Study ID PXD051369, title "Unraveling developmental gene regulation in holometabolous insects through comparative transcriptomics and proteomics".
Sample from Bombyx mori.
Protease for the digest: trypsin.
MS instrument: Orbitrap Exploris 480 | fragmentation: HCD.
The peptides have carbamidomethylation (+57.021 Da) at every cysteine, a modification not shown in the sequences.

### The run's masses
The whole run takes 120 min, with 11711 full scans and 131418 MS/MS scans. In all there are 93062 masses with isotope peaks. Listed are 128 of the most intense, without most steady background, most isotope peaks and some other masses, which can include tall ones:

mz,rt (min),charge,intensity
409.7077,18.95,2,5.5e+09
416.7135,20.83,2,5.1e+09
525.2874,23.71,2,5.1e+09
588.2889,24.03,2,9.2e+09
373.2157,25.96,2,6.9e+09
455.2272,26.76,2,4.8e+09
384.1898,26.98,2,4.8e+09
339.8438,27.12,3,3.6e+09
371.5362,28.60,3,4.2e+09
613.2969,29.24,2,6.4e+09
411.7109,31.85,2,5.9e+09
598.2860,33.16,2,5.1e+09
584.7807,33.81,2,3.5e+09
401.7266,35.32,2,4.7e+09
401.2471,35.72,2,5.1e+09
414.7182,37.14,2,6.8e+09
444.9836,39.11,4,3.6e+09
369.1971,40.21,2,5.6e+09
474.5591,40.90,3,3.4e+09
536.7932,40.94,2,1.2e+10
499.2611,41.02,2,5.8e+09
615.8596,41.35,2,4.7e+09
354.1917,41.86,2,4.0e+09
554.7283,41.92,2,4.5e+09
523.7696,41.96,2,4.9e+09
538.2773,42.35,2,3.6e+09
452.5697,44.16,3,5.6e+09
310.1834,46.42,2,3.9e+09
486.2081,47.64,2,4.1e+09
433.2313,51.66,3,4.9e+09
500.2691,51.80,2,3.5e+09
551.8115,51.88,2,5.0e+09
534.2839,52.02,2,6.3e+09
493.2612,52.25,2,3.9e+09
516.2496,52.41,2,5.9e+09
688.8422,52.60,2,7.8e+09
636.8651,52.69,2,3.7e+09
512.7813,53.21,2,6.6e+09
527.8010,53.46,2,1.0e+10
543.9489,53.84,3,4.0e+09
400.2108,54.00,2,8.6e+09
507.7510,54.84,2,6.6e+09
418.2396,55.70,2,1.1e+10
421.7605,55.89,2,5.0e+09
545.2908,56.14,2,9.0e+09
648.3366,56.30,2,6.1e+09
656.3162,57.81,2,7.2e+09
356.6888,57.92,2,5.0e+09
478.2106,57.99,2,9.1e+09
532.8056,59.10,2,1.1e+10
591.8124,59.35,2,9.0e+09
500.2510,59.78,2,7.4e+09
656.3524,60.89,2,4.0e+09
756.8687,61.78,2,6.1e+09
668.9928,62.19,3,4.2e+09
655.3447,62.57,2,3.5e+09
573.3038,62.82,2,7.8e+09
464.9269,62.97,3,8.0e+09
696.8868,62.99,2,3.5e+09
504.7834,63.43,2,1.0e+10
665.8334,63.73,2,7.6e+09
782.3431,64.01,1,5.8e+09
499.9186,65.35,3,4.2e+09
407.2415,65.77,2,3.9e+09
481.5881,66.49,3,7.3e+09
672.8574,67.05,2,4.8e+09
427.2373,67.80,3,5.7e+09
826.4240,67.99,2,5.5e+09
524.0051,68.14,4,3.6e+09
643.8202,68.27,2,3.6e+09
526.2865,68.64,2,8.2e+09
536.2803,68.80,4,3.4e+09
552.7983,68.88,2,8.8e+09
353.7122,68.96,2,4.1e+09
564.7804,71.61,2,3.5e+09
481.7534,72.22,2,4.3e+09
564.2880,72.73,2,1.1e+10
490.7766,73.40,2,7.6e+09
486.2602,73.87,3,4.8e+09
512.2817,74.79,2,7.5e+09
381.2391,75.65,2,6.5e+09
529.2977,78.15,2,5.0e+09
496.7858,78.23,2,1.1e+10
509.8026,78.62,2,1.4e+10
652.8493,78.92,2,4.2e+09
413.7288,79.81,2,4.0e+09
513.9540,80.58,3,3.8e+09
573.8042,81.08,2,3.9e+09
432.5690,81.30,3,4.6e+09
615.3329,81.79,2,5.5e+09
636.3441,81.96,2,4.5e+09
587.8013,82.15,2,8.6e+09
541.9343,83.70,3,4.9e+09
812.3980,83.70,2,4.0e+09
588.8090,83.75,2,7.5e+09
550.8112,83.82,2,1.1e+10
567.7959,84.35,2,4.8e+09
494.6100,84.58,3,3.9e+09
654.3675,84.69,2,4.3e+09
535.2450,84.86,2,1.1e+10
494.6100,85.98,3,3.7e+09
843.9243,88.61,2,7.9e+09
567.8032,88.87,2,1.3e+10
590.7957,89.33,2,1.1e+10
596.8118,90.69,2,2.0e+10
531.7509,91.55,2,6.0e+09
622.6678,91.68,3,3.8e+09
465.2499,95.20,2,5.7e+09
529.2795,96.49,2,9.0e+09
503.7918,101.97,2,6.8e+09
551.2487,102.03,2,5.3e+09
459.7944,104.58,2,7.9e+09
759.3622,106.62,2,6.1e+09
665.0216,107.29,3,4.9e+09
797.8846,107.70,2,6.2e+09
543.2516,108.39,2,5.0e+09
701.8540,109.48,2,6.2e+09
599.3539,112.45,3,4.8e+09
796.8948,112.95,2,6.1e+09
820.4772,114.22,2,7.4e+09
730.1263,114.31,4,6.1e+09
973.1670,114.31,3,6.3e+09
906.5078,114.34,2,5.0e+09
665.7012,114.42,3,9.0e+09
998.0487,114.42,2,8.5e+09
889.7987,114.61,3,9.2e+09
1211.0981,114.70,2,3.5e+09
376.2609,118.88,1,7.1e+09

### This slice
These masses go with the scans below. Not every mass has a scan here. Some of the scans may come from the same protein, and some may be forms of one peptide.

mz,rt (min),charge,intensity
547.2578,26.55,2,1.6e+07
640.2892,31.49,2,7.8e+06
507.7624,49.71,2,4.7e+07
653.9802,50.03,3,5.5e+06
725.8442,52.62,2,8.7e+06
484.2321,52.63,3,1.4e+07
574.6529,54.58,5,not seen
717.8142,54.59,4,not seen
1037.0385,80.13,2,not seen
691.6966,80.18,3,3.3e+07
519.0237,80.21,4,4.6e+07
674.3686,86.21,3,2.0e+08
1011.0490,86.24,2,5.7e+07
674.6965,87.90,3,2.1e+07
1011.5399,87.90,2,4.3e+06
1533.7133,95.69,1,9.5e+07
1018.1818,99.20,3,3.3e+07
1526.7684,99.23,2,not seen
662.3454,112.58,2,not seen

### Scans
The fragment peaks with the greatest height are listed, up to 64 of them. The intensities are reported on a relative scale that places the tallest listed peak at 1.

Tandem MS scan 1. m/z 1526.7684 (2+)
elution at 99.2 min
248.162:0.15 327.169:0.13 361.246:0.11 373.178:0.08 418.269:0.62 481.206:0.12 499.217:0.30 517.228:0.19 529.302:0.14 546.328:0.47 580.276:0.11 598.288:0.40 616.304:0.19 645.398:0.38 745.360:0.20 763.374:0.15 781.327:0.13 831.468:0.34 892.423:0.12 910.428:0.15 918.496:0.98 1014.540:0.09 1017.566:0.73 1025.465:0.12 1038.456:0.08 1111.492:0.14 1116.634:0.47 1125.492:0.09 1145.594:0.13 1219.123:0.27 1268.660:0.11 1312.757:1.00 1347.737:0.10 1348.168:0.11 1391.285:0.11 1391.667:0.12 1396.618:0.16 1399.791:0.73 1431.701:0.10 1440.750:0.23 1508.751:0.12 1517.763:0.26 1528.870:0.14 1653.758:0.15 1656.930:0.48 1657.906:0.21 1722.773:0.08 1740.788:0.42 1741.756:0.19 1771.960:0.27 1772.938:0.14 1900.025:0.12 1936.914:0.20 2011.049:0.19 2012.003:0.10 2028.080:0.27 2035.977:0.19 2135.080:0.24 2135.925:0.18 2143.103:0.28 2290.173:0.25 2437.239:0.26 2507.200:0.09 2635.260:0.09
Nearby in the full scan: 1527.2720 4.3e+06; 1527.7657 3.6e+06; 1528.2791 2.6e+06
Interpreted peaks: y2 +TK = 248.16, y3 +L = 361.25, y4 +G = 418.27, y5 +Q = 546.33, y6 +V = 645.40, y8 +GE = 831.47, y9 +S = 918.50, y10 +V = 1017.57, y11 +V = 1116.63, y13 +PV = 1312.76, y14 +S = 1399.79, y16 +EK = 1656.93, y17 +D = 1771.96, y18 +Q = 1900.03, y19 +Q = 2028.08, y19++ = 1014.54, y20 +D = 2143.10, y21 +F = 2290.17, y21++ = 1145.59, y22 +F = 2437.24, y22++ = 1219.12, y23++ +V = 1268.66, y27++ = 1440.75, b6 = 517.23, b7 +V = 616.30, b8 +F = 763.37, b9 +F = 910.43, b10 +D = 1025.47, b13 +QQD = 1396.62, b15 +EK = 1653.76, b16 +S = 1740.79, b18 +PV = 1936.91, b19 +V = 2035.98, b24 = 2507.20, b25 +Q = 2635.26, y5-NH3 = 529.30, y19-NH3 = 2011.05, b6-H2O = 499.22, b7-H2O = 598.29, b8-H2O = 745.36, b9-H2O = 892.42, b16-H2O = 1722.77, precursor-H2O++ = 1517.76
Proposed peptides:
1. GDVSGTVFFDQQDEKSPVVVSGEVQGLTK: high
Source protein: Superoxide dismutase [Cu-Zn] (P82205)

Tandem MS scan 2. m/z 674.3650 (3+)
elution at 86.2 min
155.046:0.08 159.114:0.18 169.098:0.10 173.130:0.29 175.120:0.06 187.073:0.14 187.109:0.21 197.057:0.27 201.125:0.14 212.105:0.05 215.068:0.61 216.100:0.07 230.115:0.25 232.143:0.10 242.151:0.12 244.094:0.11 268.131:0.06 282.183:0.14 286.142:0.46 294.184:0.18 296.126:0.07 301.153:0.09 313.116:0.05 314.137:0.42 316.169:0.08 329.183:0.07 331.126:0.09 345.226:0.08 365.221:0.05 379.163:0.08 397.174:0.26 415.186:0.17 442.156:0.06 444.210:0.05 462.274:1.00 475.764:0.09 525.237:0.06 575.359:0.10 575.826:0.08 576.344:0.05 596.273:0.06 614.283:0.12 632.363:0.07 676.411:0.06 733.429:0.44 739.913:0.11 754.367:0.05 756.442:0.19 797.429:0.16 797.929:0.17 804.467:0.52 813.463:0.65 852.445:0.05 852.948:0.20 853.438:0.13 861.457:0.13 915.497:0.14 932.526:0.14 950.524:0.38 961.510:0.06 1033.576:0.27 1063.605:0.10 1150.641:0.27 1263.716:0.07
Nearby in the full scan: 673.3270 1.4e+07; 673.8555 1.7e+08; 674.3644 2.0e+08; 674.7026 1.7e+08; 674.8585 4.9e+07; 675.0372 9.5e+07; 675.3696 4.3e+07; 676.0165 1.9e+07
Interpreted peaks: y1 +R = 175.12, y2 +G = 232.14, y3 +I = 345.23, y7 = 756.44, y8 +G = 813.46, y9 +H = 950.52, y9++ = 475.76, y10 +L = 1063.61, y11 +S = 1150.64, y11++ = 575.83, y12 +I = 1263.72, y12++ = 632.36, y14++ +SQ = 739.91, y15++ +D = 797.43, y16++ +Q = 861.46, y18++ +SI = 961.51, b2 +VS = 187.11, y9-H2O = 932.53, y16-H2O++ = 852.45, y16-NH3++ = 852.95, b2-H2O = 169.10, b3-H2O = 282.18, b8-H2O = 853.44, a2 = 159.11, QDS-H2O internal = 313.12, SIQ internal = 329.18, QDS internal = 331.13, SIQD internal = 444.21, y15++ isotope = 797.93
Proposed peptides:
1. VSIQDSQISLHGPNSIIGR: high
Source protein: Superoxide dismutase [Cu-Zn] (P82205)

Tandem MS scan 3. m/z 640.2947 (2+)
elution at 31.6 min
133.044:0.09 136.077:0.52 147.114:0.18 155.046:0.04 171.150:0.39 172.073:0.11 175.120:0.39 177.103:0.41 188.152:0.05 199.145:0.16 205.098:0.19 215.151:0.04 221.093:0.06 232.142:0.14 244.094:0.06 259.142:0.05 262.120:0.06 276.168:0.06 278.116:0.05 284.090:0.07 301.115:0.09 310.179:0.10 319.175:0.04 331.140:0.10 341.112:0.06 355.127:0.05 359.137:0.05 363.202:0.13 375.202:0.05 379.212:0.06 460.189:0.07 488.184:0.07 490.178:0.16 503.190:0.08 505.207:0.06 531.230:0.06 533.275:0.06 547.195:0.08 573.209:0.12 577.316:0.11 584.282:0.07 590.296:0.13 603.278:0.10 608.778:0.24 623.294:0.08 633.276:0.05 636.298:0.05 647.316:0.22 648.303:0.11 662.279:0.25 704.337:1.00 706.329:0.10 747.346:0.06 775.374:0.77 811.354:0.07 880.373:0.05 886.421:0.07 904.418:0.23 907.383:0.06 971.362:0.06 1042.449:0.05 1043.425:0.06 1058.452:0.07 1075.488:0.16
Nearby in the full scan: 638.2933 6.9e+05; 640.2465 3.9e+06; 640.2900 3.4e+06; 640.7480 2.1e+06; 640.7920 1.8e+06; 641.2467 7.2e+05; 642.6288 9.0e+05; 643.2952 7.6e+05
Interpreted peaks: y1 +R = 175.12, y3 +AE = 375.20, y5 +SA = 533.28, y6 +G = 590.30, y7 +G = 647.32, y8 +G = 704.34, y9 +A = 775.37, y10 +E = 904.42, y12 +GN = 1075.49, b2 +GF = 205.10, b3 +G = 262.12, b5 +NE = 505.21, y12-NH3 = 1058.45, b4-NH3 = 359.14, b5-NH3 = 488.18, a2 = 177.10, GN internal = 172.07, NE internal = 244.09, GNE internal = 301.12
Proposed peptides:
1. GFGNEAGGGSAAER: fairly high
Source protein: RNA-binding protein 8A (Y14, Q1HQB4)

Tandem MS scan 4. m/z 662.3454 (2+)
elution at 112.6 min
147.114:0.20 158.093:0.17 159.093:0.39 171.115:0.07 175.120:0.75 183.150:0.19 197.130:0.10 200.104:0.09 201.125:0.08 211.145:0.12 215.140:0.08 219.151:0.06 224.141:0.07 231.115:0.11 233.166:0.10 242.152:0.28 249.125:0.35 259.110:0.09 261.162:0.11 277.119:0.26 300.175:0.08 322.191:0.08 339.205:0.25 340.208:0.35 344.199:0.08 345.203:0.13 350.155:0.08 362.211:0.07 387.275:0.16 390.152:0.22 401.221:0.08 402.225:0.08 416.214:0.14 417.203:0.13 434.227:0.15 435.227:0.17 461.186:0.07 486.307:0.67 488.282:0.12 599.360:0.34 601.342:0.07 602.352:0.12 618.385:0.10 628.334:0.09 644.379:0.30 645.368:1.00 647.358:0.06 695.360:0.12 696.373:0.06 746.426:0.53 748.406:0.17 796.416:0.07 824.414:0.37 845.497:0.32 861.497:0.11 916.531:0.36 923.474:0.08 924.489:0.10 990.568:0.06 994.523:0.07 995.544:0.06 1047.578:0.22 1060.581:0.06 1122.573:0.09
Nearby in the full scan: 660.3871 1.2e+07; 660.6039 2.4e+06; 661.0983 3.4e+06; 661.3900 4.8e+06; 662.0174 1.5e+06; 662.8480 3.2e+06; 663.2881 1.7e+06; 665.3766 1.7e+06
Interpreted peaks: y1 +R = 175.12, y3 +IV = 387.28, y5 +PD = 599.36, y6 +F = 746.43, y7 +V = 845.50, y8 +A = 916.53, y9 +M = 1047.58, b2 +EF = 277.12, y1-NH3 = 158.09, b2-H2O = 259.11, b3-H2O = 390.15, b4-H2O = 461.19, a2 = 249.13, VFP internal = 344.20, FMA internal = 350.16
Proposed peptides:
1. EFMAVFPDIVR: high
Source protein: Farnesyl pyrophosphate synthase (BmFPS, Q95P28)

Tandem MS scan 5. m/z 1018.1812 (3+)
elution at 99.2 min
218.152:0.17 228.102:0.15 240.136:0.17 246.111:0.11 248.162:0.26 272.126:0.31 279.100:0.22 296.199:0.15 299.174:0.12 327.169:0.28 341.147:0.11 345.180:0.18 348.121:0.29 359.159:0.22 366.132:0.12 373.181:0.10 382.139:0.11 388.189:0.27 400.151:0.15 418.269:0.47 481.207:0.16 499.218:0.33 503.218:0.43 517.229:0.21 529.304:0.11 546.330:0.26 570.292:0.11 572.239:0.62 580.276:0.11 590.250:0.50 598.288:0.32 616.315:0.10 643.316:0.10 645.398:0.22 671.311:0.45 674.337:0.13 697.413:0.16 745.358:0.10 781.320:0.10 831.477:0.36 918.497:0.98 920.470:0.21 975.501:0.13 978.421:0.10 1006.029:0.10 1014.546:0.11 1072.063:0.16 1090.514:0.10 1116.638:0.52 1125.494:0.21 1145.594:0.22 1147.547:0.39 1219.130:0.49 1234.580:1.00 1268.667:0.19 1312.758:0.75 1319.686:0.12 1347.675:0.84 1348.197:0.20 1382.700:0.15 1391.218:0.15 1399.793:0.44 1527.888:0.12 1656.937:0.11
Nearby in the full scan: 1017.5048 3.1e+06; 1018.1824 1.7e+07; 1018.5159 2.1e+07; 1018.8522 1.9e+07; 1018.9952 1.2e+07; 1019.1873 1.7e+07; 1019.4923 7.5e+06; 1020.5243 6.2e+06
The same neutral mass as scan 1, at another charge and at about the same time. Recurring here: that scan's y11, y13, y14, y16, y19++, y21++, y22++ and y23++.
Interpreted peaks: y2 +TK = 248.16, y4 +GL = 418.27, y5 +Q = 546.33, y6 +V = 645.40, y9 +SGE = 918.50, y11 +VV = 1116.64, y13 +PV = 1312.76, y14 +S = 1399.79, y15 +K = 1527.89, y16 +E = 1656.94, y19++ +QQD = 1014.55, y20++ +D = 1072.06, y21++ +F = 1145.59, y22++ +F = 1219.13, y23++ +V = 1268.67, y26++ +SGT = 1391.22, b3 +GDV = 272.13, b4 +S = 359.16, b6 +GT = 517.23, y5-NH3 = 529.30, y19-NH3++ = 1006.03, y26-NH3++ = 1382.70, b4-H2O = 341.15, b6-H2O = 499.22, b7-H2O = 598.29, b8-H2O = 745.36, SGT-H2O internal = 228.10, SGT internal = 246.11, PVV internal = 296.20, QGL internal = 299.17, EKS-H2O internal = 327.17, EKS internal = 345.18
Proposed peptides:
1. GDVSGTVFFDQQDEKSPVVVSGEVQGLTK: high
Source protein: Superoxide dismutase [Cu-Zn] (P82205)

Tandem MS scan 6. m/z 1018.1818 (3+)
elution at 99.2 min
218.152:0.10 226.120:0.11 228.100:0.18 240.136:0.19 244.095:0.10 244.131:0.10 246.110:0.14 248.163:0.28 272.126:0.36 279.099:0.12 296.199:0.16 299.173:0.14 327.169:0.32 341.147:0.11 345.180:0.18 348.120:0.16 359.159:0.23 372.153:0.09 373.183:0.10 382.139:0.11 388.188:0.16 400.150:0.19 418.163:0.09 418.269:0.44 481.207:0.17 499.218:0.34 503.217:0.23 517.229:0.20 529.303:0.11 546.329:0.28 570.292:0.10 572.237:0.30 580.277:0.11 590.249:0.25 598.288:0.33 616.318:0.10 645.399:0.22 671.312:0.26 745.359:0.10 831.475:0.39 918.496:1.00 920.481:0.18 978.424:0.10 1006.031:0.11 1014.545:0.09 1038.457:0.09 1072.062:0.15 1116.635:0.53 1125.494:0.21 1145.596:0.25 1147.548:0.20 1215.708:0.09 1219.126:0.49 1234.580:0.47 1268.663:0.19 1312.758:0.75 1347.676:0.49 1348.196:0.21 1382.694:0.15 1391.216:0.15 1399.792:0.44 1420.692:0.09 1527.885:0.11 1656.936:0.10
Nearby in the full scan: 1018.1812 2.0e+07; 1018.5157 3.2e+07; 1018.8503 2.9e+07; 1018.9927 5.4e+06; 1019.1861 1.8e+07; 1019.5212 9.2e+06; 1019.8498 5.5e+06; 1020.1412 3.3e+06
The same neutral mass as scan 1, at another charge and at about the same time. Shared peaks include scan 1's y11, y13, y14, y16, y19++, y21++, y22++ and y23++.
Interpreted peaks: y2 +TK = 248.16, y4 +GL = 418.27, y5 +Q = 546.33, y6 +V = 645.40, y9 +SGE = 918.50, y11 +VV = 1116.64, y12 +V = 1215.71, y13 +P = 1312.76, y14 +S = 1399.79, y15 +K = 1527.89, y16 +E = 1656.94, y19++ +QQD = 1014.55, y20++ +D = 1072.06, y21++ +F = 1145.60, y22++ +F = 1219.13, y23++ +V = 1268.66, y26++ +SGT = 1391.22, b3 +GDV = 272.13, b4 +S = 359.16, b6 +GT = 517.23, y5-NH3 = 529.30, y19-NH3++ = 1006.03, y26-NH3++ = 1382.69, b4-H2O = 341.15, b6-H2O = 499.22, b7-H2O = 598.29, b8-H2O = 745.36, a3 = 244.13, SGT-H2O internal = 228.10, DQ internal = 244.10, SGT internal = 246.11, PVV internal = 296.20, QGL internal = 299.17, EKS-H2O internal = 327.17, EKS internal = 345.18, DQQ internal = 372.15
Proposed peptides:
1. GDVSGTVFFDQQDEKSPVVVSGEVQGLTK: high
Source protein: Superoxide dismutase [Cu-Zn] (P82205)

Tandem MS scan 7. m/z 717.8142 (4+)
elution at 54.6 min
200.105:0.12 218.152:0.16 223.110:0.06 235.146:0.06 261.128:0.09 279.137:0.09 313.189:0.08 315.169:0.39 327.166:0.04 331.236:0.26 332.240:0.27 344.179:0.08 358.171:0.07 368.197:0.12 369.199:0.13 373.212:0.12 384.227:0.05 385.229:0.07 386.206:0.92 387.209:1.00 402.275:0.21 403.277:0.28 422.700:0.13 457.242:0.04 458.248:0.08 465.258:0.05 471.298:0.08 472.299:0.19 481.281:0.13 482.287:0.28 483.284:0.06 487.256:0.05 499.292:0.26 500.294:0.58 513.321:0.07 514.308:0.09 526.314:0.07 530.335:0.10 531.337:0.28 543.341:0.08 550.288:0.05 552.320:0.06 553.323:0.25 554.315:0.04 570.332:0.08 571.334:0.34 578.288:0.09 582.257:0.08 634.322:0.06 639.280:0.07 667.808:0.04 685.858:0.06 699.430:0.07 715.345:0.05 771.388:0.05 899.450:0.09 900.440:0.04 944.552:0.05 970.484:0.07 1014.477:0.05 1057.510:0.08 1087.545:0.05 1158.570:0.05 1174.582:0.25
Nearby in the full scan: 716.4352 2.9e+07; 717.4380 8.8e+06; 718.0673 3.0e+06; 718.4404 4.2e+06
Interpreted peaks: y3 +PEK = 373.21, y4 +N = 487.26, y5 +F = 634.32, y6 +H = 771.39, y8 +GA = 899.45, y9 +A = 970.48, y10 +S = 1057.51, y11 +T = 1158.57, b5 = 578.29, b6 +H = 715.35, b6++ = 358.17, b7++ +E = 422.70, b10++ +FGD = 582.26, b11++ +N = 639.28
Proposed peptides:
1. HGFHVHEFGDNTN[Deamidated]GCTSAGAHFNPEK: medium
Source protein: Superoxide dismutase [Cu-Zn] (P82205), if the peptide is right

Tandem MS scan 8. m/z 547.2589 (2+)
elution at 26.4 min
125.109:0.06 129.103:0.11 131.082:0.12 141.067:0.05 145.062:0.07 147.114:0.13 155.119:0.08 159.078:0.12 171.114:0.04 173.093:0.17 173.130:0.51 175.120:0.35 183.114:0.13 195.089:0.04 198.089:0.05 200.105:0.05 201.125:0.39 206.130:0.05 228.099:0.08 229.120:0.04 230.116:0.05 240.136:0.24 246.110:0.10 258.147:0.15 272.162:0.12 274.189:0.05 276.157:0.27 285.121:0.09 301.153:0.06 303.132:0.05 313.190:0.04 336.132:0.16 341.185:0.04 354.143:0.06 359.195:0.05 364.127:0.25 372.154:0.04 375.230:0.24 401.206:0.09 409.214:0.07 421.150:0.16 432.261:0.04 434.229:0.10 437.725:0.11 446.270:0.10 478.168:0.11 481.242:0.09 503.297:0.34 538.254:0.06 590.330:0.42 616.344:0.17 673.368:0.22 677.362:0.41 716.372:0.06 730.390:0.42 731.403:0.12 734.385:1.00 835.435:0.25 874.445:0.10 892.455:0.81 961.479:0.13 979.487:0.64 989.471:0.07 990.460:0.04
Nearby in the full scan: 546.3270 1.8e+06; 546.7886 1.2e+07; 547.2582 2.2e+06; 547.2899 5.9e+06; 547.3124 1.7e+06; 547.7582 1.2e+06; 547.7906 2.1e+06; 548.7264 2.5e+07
Interpreted peaks: y1 +R = 175.12, y2 +V = 274.19, y4 +SA = 432.26, y6 +PS = 616.34, y7 +G = 673.37, y8 +G = 730.39, y9++ +H = 434.23, b3 +[Gln->pyro-Glu]-QDH = 364.13, b4 +G = 421.15, b5 +G = 478.17, a3 = 336.13, precursor-H2O++ = 538.25
Proposed peptides:
1. [Gln->pyro-Glu]-QDHGGPSSAVR: high
Source protein: Superoxide dismutase [Cu-Zn] (P82205)
Likely interfering peptide: LSGTGSSGATVR (2+), giving b2 = 201.13, b3 = 258.15, b4 = 359.20, y5 = 503.30, y6 = 590.33, y7 = 677.36, y8 = 734.39, y9 = 835.44, y10 = 892.46, y11 = 979.49

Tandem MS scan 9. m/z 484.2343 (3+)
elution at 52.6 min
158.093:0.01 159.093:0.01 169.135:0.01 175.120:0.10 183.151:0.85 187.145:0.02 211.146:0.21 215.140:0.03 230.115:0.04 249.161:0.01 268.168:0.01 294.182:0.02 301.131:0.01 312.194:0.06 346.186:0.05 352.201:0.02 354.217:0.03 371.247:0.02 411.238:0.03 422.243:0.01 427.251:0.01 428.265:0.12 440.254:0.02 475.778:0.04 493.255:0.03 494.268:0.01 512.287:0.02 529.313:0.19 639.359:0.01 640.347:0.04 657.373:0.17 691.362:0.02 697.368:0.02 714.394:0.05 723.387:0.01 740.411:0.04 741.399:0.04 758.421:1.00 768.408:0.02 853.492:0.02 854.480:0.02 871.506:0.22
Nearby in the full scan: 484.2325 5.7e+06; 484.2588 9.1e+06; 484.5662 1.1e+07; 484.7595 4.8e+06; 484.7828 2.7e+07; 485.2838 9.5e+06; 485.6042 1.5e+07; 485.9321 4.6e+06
Interpreted peaks: y1 +R = 175.12, y3 +GN = 346.19, y4 +F = 493.26, b2 +TI = 215.14, b3 +H = 352.20, y1-NH3 = 158.09, a2 = 187.15
Proposed peptides:
1. TIHYVDGGDFGNR: fairly high
Source protein: Large ribosomal subunit protein uL30 (RpL7, Q5UAT4)

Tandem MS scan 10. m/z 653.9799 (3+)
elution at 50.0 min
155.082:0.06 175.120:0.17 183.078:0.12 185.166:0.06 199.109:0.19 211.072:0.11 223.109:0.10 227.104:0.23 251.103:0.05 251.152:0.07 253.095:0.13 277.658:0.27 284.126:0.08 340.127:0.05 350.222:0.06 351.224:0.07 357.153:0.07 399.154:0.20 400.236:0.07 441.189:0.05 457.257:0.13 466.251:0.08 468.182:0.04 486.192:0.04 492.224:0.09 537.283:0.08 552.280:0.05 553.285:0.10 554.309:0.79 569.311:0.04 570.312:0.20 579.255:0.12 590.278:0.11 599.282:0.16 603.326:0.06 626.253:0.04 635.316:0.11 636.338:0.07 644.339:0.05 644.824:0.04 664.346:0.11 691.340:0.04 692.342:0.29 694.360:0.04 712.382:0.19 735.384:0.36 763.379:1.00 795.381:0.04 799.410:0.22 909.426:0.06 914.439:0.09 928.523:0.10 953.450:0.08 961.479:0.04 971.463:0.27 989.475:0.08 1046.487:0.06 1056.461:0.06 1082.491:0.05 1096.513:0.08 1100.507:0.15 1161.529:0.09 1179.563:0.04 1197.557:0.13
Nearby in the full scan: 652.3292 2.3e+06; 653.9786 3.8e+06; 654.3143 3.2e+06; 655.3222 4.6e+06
Interpreted peaks: y1 +R = 175.12, y3 +PQ = 400.24, y4 +G = 457.26, y5 +P = 554.31, y5++ = 277.66, y7 +GT = 712.38, y8 +S = 799.41, y9 +D = 914.44, y10 +G = 971.46, y11 +E = 1100.51, y12 +P = 1197.56, y12++ = 599.28, y14++ +LA = 691.34, b4 = 492.22, b5 +S = 579.26, b6 +L = 692.34, b7 +A = 763.38, b9 +PE = 989.48, b11 +GD = 1161.53, y5-NH3 = 537.28, y10-H2O = 953.45, y11-H2O = 1082.49, y12-H2O++ = 590.28, a6 = 664.35, a7 = 735.38, a9 = 961.48, PG internal = 155.08, TP internal = 199.11, PE internal = 227.10, PEG internal = 284.13, PEGD internal = 399.15
Proposed peptides:
1. GRYDSLAPEGDSGTPGPQR: high
Source protein: RNA-binding protein 8A (Y14, Q1HQB4)

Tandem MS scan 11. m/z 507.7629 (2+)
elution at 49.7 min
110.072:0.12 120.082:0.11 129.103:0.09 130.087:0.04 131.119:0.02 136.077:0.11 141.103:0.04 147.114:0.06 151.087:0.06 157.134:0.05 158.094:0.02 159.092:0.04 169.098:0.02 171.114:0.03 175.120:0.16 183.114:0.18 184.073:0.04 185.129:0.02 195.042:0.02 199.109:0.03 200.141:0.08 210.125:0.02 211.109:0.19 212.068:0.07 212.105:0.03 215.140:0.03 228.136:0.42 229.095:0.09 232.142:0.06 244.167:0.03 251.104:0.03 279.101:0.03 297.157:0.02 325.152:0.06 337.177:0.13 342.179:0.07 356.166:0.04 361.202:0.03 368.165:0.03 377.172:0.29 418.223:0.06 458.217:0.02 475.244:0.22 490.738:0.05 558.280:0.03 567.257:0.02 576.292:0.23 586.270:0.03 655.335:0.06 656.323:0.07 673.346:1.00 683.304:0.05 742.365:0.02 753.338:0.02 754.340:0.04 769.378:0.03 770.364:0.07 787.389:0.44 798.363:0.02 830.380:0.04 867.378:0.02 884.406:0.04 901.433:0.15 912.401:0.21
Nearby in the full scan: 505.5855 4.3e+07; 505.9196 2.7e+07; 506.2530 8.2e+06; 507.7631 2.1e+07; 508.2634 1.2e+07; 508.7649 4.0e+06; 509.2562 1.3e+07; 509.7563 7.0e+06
Interpreted peaks: y1 +R = 175.12, y2 +W = 361.20, y3 +G = 418.22, y4 +G = 475.24, y5 +T = 576.29, y6 +P = 673.35, y6++ = 337.18, y7 +N = 787.39, y8 +N = 901.43, b2 +LN = 228.14, b3 +N = 342.18, y1-NH3 = 158.09, y4-NH3 = 458.22, y5-H2O = 558.28, y6-H2O = 655.34, y6-NH3 = 656.32, y7-H2O = 769.38, y7-NH3 = 770.36, y8-NH3 = 884.41, b2-H2O = 210.13, b2-NH3 = 211.11, b3-NH3 = 325.15, a2 = 200.14, PT-CO internal = 171.11, PT internal = 199.11, NP internal = 212.11, NN internal = 229.10, W immonium = 159.09
Proposed peptides:
1. LNNPTGGWR: high
Source protein: Large ribosomal subunit protein uL30 (RpL7, Q5UAT4)

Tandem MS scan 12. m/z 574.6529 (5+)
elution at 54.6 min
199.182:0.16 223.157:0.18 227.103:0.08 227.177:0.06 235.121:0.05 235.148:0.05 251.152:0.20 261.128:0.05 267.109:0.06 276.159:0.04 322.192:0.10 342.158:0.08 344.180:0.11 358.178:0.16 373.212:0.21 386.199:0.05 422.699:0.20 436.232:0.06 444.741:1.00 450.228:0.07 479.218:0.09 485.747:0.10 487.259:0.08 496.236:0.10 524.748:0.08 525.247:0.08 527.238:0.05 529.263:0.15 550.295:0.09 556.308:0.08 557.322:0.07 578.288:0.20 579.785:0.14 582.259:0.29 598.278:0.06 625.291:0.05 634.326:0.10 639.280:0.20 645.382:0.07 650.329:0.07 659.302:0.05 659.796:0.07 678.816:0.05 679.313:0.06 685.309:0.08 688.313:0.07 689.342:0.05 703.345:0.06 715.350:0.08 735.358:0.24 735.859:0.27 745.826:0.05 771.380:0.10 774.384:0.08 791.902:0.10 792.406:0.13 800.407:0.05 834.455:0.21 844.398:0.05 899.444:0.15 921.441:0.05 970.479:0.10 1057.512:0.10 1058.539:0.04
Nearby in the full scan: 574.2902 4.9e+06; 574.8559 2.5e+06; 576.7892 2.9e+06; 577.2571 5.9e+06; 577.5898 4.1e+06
Interpreted peaks: y2 +EK = 276.16, y3 +P = 373.21, y4 +N = 487.26, y5 +F = 634.33, y6 +H = 771.38, y6++ = 386.20, y8 +GA = 899.44, y8++ = 450.23, y9 +A = 970.48, y9++ = 485.75, y10 +S = 1057.51, y10++ = 529.26, y11++ +T = 579.79, y12++ +C = 659.80, y13++ +G = 688.31, y14++ +N[Deamidated] = 745.83, b3 +HGF = 342.16, b4 +H = 479.22, b5 +V = 578.29, b6 +H = 715.35, b6++ = 358.18, b7 +E = 844.40, b7++ = 422.70, b8++ +F = 496.24, b9++ +G = 524.75, b10++ +D = 582.26, b11++ +N = 639.28, y4-H2O++ = 235.12, y13-H2O++ = 679.31, a5 = 550.30, PE internal = 227.10, HE internal = 267.11, b9++ isotope = 525.25
Proposed peptides:
1. HGFHVHEFGDNTN[Deamidated]GCTSAGAHFNPEK as its M+1 isotope: fairly high
Source protein: Superoxide dismutase [Cu-Zn] (P82205)

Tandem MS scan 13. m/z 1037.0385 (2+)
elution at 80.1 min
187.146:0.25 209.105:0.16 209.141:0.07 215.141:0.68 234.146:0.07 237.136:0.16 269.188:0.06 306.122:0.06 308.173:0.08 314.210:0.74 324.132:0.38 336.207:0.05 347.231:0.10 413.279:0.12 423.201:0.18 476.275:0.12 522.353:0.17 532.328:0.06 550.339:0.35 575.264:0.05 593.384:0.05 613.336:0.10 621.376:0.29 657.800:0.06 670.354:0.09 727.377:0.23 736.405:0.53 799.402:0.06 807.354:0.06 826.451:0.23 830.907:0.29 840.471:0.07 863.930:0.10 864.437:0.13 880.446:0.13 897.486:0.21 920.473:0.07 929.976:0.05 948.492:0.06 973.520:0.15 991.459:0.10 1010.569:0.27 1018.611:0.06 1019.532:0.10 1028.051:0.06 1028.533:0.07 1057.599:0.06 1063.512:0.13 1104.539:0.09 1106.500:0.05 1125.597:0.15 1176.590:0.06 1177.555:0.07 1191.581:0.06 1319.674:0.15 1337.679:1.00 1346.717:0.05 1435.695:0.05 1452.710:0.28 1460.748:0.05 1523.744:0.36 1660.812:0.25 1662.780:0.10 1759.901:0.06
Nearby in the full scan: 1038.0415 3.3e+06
Interpreted peaks: y2 +SK = 234.15, y3 +L = 347.23, y4 +E = 476.28, y5 +H = 613.34, y6 +G = 670.35, y7 +G = 727.38, y8 +L = 840.47, y9 +G = 897.49, y10 +L = 1010.57, y11 +D = 1125.60, y13 +PD = 1337.68, y14 +D = 1452.71, y15 +A = 1523.74, y16 +H = 1660.81, y16++ = 830.91, y17++ +V = 880.45, y18++ +V = 929.98, b2 +TL = 215.14, b3 +V = 314.21, b4 +V = 413.28, b5 +H = 550.34, b6 +A = 621.38, b7 +D = 736.41, b9 +PD = 948.49, b10 +D = 1063.51, b11 +L = 1176.59, b13 +GL = 1346.72, b15 +GG = 1460.75, b16++ +H = 799.40, b17++ +E = 863.93, b18++ +L = 920.47, y13-H2O = 1319.67, b5-H2O = 532.33, a2 = 187.15, a6 = 593.38, precursor-NH3++ = 1028.53, HA internal = 209.11, VH-CO internal = 209.14, VH internal = 237.14, VHA internal = 308.17, HAD internal = 324.13, VVH internal = 336.21, VHAD internal = 423.20, b17++ isotope = 864.44
Proposed peptides:
1. TLVVHADPDDLGLGGHELSK: high
Source protein: Superoxide dismutase [Cu-Zn] (P82205)

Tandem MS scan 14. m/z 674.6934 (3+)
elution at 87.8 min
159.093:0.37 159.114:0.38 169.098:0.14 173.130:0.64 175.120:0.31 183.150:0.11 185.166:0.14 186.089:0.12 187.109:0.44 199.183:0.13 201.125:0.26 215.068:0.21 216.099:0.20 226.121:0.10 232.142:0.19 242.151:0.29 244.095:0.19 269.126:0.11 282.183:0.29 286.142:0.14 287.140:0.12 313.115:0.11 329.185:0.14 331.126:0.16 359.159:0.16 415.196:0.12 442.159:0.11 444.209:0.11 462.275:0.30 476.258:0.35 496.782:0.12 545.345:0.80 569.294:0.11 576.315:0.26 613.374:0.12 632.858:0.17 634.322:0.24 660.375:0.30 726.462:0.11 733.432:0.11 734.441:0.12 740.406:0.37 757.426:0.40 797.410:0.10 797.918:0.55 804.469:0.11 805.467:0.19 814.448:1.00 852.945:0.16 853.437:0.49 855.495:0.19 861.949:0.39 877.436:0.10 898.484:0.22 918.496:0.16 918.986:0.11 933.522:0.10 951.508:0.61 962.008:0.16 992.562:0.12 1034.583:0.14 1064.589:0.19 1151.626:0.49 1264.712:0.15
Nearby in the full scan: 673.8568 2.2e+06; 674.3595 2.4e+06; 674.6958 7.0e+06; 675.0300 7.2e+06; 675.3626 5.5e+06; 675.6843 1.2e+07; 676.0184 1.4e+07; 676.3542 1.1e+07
Against scan 2, the neutral mass is about 0.99 Da heavier. Shared peaks include that scan's b2, y1 and y2. Moved by the same mass, divided by the ion's charge: scan 2's y7 to 757.43, y8 to 814.45, y9 to 951.51, y9++ to 476.26, y10 to 1064.59.
Interpreted peaks: y1 +R = 175.12, y2 +G = 232.14, y5 +SII = 545.35, y6 +N[Deamidated] = 660.38, y7 +P = 757.43, y8 +G = 814.45, y9 +H = 951.51, y9++ = 476.26, y10 +L = 1064.59, y11 +S = 1151.63, y11++ = 576.32, y12 +I = 1264.71, y12++ = 632.86, y14++ +SQ = 740.41, y15++ +D = 797.92, y16++ +Q = 861.95, y17++ +I = 918.50, y18++ +S = 962.01, b2 +VS = 187.11, y16-H2O++ = 852.95, b2-H2O = 169.10, b3-H2O = 282.18, a2 = 159.11, SI-CO internal = 173.13, SI internal = 201.13, SQ internal = 216.10, IQ internal = 242.15, QD internal = 244.10, QDS-H2O internal = 313.12, SIQ internal = 329.19, QDS internal = 331.13, SIQD internal = 444.21
Proposed peptides:
1. VSIQDSQISLHGPN[Deamidated]SIIGR: high
Source protein: Superoxide dismutase [Cu-Zn] (P82205)

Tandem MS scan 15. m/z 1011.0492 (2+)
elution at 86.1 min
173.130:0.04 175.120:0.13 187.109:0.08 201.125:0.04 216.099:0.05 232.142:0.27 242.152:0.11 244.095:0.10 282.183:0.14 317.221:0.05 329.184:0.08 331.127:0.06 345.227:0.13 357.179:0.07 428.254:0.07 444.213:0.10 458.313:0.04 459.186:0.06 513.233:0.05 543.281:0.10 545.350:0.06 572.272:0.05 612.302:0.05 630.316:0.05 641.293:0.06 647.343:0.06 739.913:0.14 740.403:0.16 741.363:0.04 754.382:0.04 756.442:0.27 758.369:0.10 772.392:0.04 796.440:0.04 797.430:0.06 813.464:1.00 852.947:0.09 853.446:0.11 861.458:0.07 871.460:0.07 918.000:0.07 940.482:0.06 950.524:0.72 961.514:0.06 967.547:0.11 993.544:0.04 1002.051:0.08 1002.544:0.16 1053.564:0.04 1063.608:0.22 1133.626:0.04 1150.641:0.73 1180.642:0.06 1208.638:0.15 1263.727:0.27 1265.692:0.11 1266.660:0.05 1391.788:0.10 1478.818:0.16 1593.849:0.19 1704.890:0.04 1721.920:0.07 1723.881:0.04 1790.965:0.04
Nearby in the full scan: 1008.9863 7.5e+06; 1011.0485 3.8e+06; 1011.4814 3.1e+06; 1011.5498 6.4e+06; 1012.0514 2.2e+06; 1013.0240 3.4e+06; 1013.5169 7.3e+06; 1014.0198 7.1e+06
The same neutral mass as scan 2, in a different charge state and at about the same time. The peaks in common include that scan's y9, y10, y11, y12, y14++, y15++, y16++ and y18++.
Interpreted peaks: y1 +R = 175.12, y2 +G = 232.14, y3 +I = 345.23, y4 +I = 458.31, y5 +S = 545.35, y7 +PN = 756.44, y8 +G = 813.46, y9 +H = 950.52, y10 +L = 1063.61, y11 +S = 1150.64, y12 +I = 1263.73, y13 +Q = 1391.79, y14 +S = 1478.82, y14++ = 739.91, y15 +D = 1593.85, y15++ = 797.43, y16 +Q = 1721.92, y16++ = 861.46, y17++ +I = 918.00, y18++ +S = 961.51, b2 +VS = 187.11, b4 +IQ = 428.25, b5 +D = 543.28, b6 +S = 630.32, b7 +Q = 758.37, b8 +I = 871.46, b11 +SLH = 1208.64, y8-NH3 = 796.44, y11-NH3 = 1133.63, y16-NH3 = 1704.89, y16-NH3++ = 852.95, b3-H2O = 282.18, b6-H2O = 612.30, b8-H2O = 853.45, b9-H2O = 940.48, b10-H2O = 1053.56, a11 = 1180.64, precursor-H2O++ = 1002.05, precursor-NH3++ = 1002.54, SI-CO internal = 173.13, SI internal = 201.13, SQ internal = 216.10, IQ internal = 242.15, QD internal = 244.10, SIQ internal = 329.18, QDS internal = 331.13, IQD internal = 357.18, SIQD internal = 444.21, QDSQ internal = 459.19
Proposed peptides:
1. VSIQDSQISLHGPNSIIGR: high
Source protein: Superoxide dismutase [Cu-Zn] (P82205)

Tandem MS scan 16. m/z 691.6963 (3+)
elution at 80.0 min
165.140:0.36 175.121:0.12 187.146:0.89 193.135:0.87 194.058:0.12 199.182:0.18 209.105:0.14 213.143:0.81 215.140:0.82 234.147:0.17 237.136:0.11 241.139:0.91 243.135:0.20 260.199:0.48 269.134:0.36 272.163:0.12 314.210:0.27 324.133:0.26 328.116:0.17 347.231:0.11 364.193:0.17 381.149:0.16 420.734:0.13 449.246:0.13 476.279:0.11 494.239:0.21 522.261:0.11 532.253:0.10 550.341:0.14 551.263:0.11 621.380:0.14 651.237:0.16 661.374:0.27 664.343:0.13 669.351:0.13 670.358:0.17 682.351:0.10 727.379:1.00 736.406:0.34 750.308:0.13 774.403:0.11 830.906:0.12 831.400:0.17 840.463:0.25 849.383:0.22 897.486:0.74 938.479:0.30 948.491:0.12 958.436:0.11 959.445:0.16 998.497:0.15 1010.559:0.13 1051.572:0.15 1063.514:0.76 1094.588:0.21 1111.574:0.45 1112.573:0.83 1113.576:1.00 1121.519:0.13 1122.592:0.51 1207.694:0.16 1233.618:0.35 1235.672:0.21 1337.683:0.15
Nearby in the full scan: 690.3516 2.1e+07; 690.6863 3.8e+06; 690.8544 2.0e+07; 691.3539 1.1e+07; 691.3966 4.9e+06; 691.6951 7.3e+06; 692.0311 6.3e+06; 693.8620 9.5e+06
The same neutral mass as scan 13, in a different charge state and at about the same time. Shared peaks include scan 13's y4, y6, y7, y8, y9, y10, y13 and y16++.
Interpreted peaks: y2 +SK = 234.15, y3 +L = 347.23, y4 +E = 476.28, y6 +GH = 670.36, y7 +G = 727.38, y7++ = 364.19, y8 +L = 840.46, y8++ = 420.73, y9 +G = 897.49, y9++ = 449.25, y10 +L = 1010.56, y13 +PDD = 1337.68, y13++ = 669.35, y16++ +HAD = 830.91, b2 +TL = 215.14, b3 +V = 314.21, b5 +VH = 550.34, b6 +A = 621.38, b7 +D = 736.41, b9 +PD = 948.49, b10 +D = 1063.51, b10++ = 532.25, b12 +LG = 1233.62, a2 = 187.15, HAD internal = 324.13, DPD internal = 328.12, y16++ isotope = 831.40
Proposed peptides:
1. TLVVHADPDDLGLGGHELSK: high
Source protein: Superoxide dismutase [Cu-Zn] (P82205)

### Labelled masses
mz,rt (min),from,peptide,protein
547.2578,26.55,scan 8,[Gln->pyro-Glu]-QDHGGPSSAVR,Superoxide dismutase [Cu-Zn] (P82205)
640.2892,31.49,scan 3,GFGNEAGGGSAAER,Y14
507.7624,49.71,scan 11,LNNPTGGWR,RpL7
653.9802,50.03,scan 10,GRYDSLAPEGDSGTPGPQR,Y14
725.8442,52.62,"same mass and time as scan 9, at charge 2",TIHYVDGGDFGNR,RpL7
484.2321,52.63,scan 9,TIHYVDGGDFGNR,RpL7
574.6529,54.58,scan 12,HGFHVHEFGDNTN[Deamidated]GCTSAGAHFNPEK as its M+1 isotope,Superoxide dismutase [Cu-Zn] (P82205)
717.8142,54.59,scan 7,HGFHVHEFGDNTN[Deamidated]GCTSAGAHFNPEK (uncertain),"Superoxide dismutase [Cu-Zn] (P82205), if the peptide is right"
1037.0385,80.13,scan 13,TLVVHADPDDLGLGGHELSK,Superoxide dismutase [Cu-Zn] (P82205)
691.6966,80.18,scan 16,TLVVHADPDDLGLGGHELSK,Superoxide dismutase [Cu-Zn] (P82205)
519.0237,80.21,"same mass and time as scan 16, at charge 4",TLVVHADPDDLGLGGHELSK,Superoxide dismutase [Cu-Zn] (P82205)
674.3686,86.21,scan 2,VSIQDSQISLHGPNSIIGR,Superoxide dismutase [Cu-Zn] (P82205)
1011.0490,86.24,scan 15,VSIQDSQISLHGPNSIIGR,Superoxide dismutase [Cu-Zn] (P82205)
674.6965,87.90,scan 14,VSIQDSQISLHGPN[Deamidated]SIIGR,Superoxide dismutase [Cu-Zn] (P82205)
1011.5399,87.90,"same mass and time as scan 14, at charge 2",VSIQDSQISLHGPN[Deamidated]SIIGR,Superoxide dismutase [Cu-Zn] (P82205)
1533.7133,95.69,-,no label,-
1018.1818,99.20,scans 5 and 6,GDVSGTVFFDQQDEKSPVVVSGEVQGLTK,Superoxide dismutase [Cu-Zn] (P82205)
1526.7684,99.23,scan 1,GDVSGTVFFDQQDEKSPVVVSGEVQGLTK,Superoxide dismutase [Cu-Zn] (P82205)
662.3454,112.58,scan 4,EFMAVFPDIVR,BmFPS

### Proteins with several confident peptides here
- Scans 1, 2, 5, 6, 8, 12, 13, 14, 15 and 16: 5 peptides of Superoxide dismutase [Cu-Zn] (P82205). These scans cover residues 11-39, 42-78 and 97-135 of its 154 residues. Scan 7 may belong here too.
- Scans 3 and 10: 2 peptides of RNA-binding protein 8A (Y14, Q1HQB4). These scans cover residues 37-50 and 54-72 of its 166 residues.
- Scans 9 and 11: 2 peptides of Large ribosomal subunit protein uL30 (RpL7, Q5UAT4). These scans cover residues 234-242 and 245-257 of its 269 residues.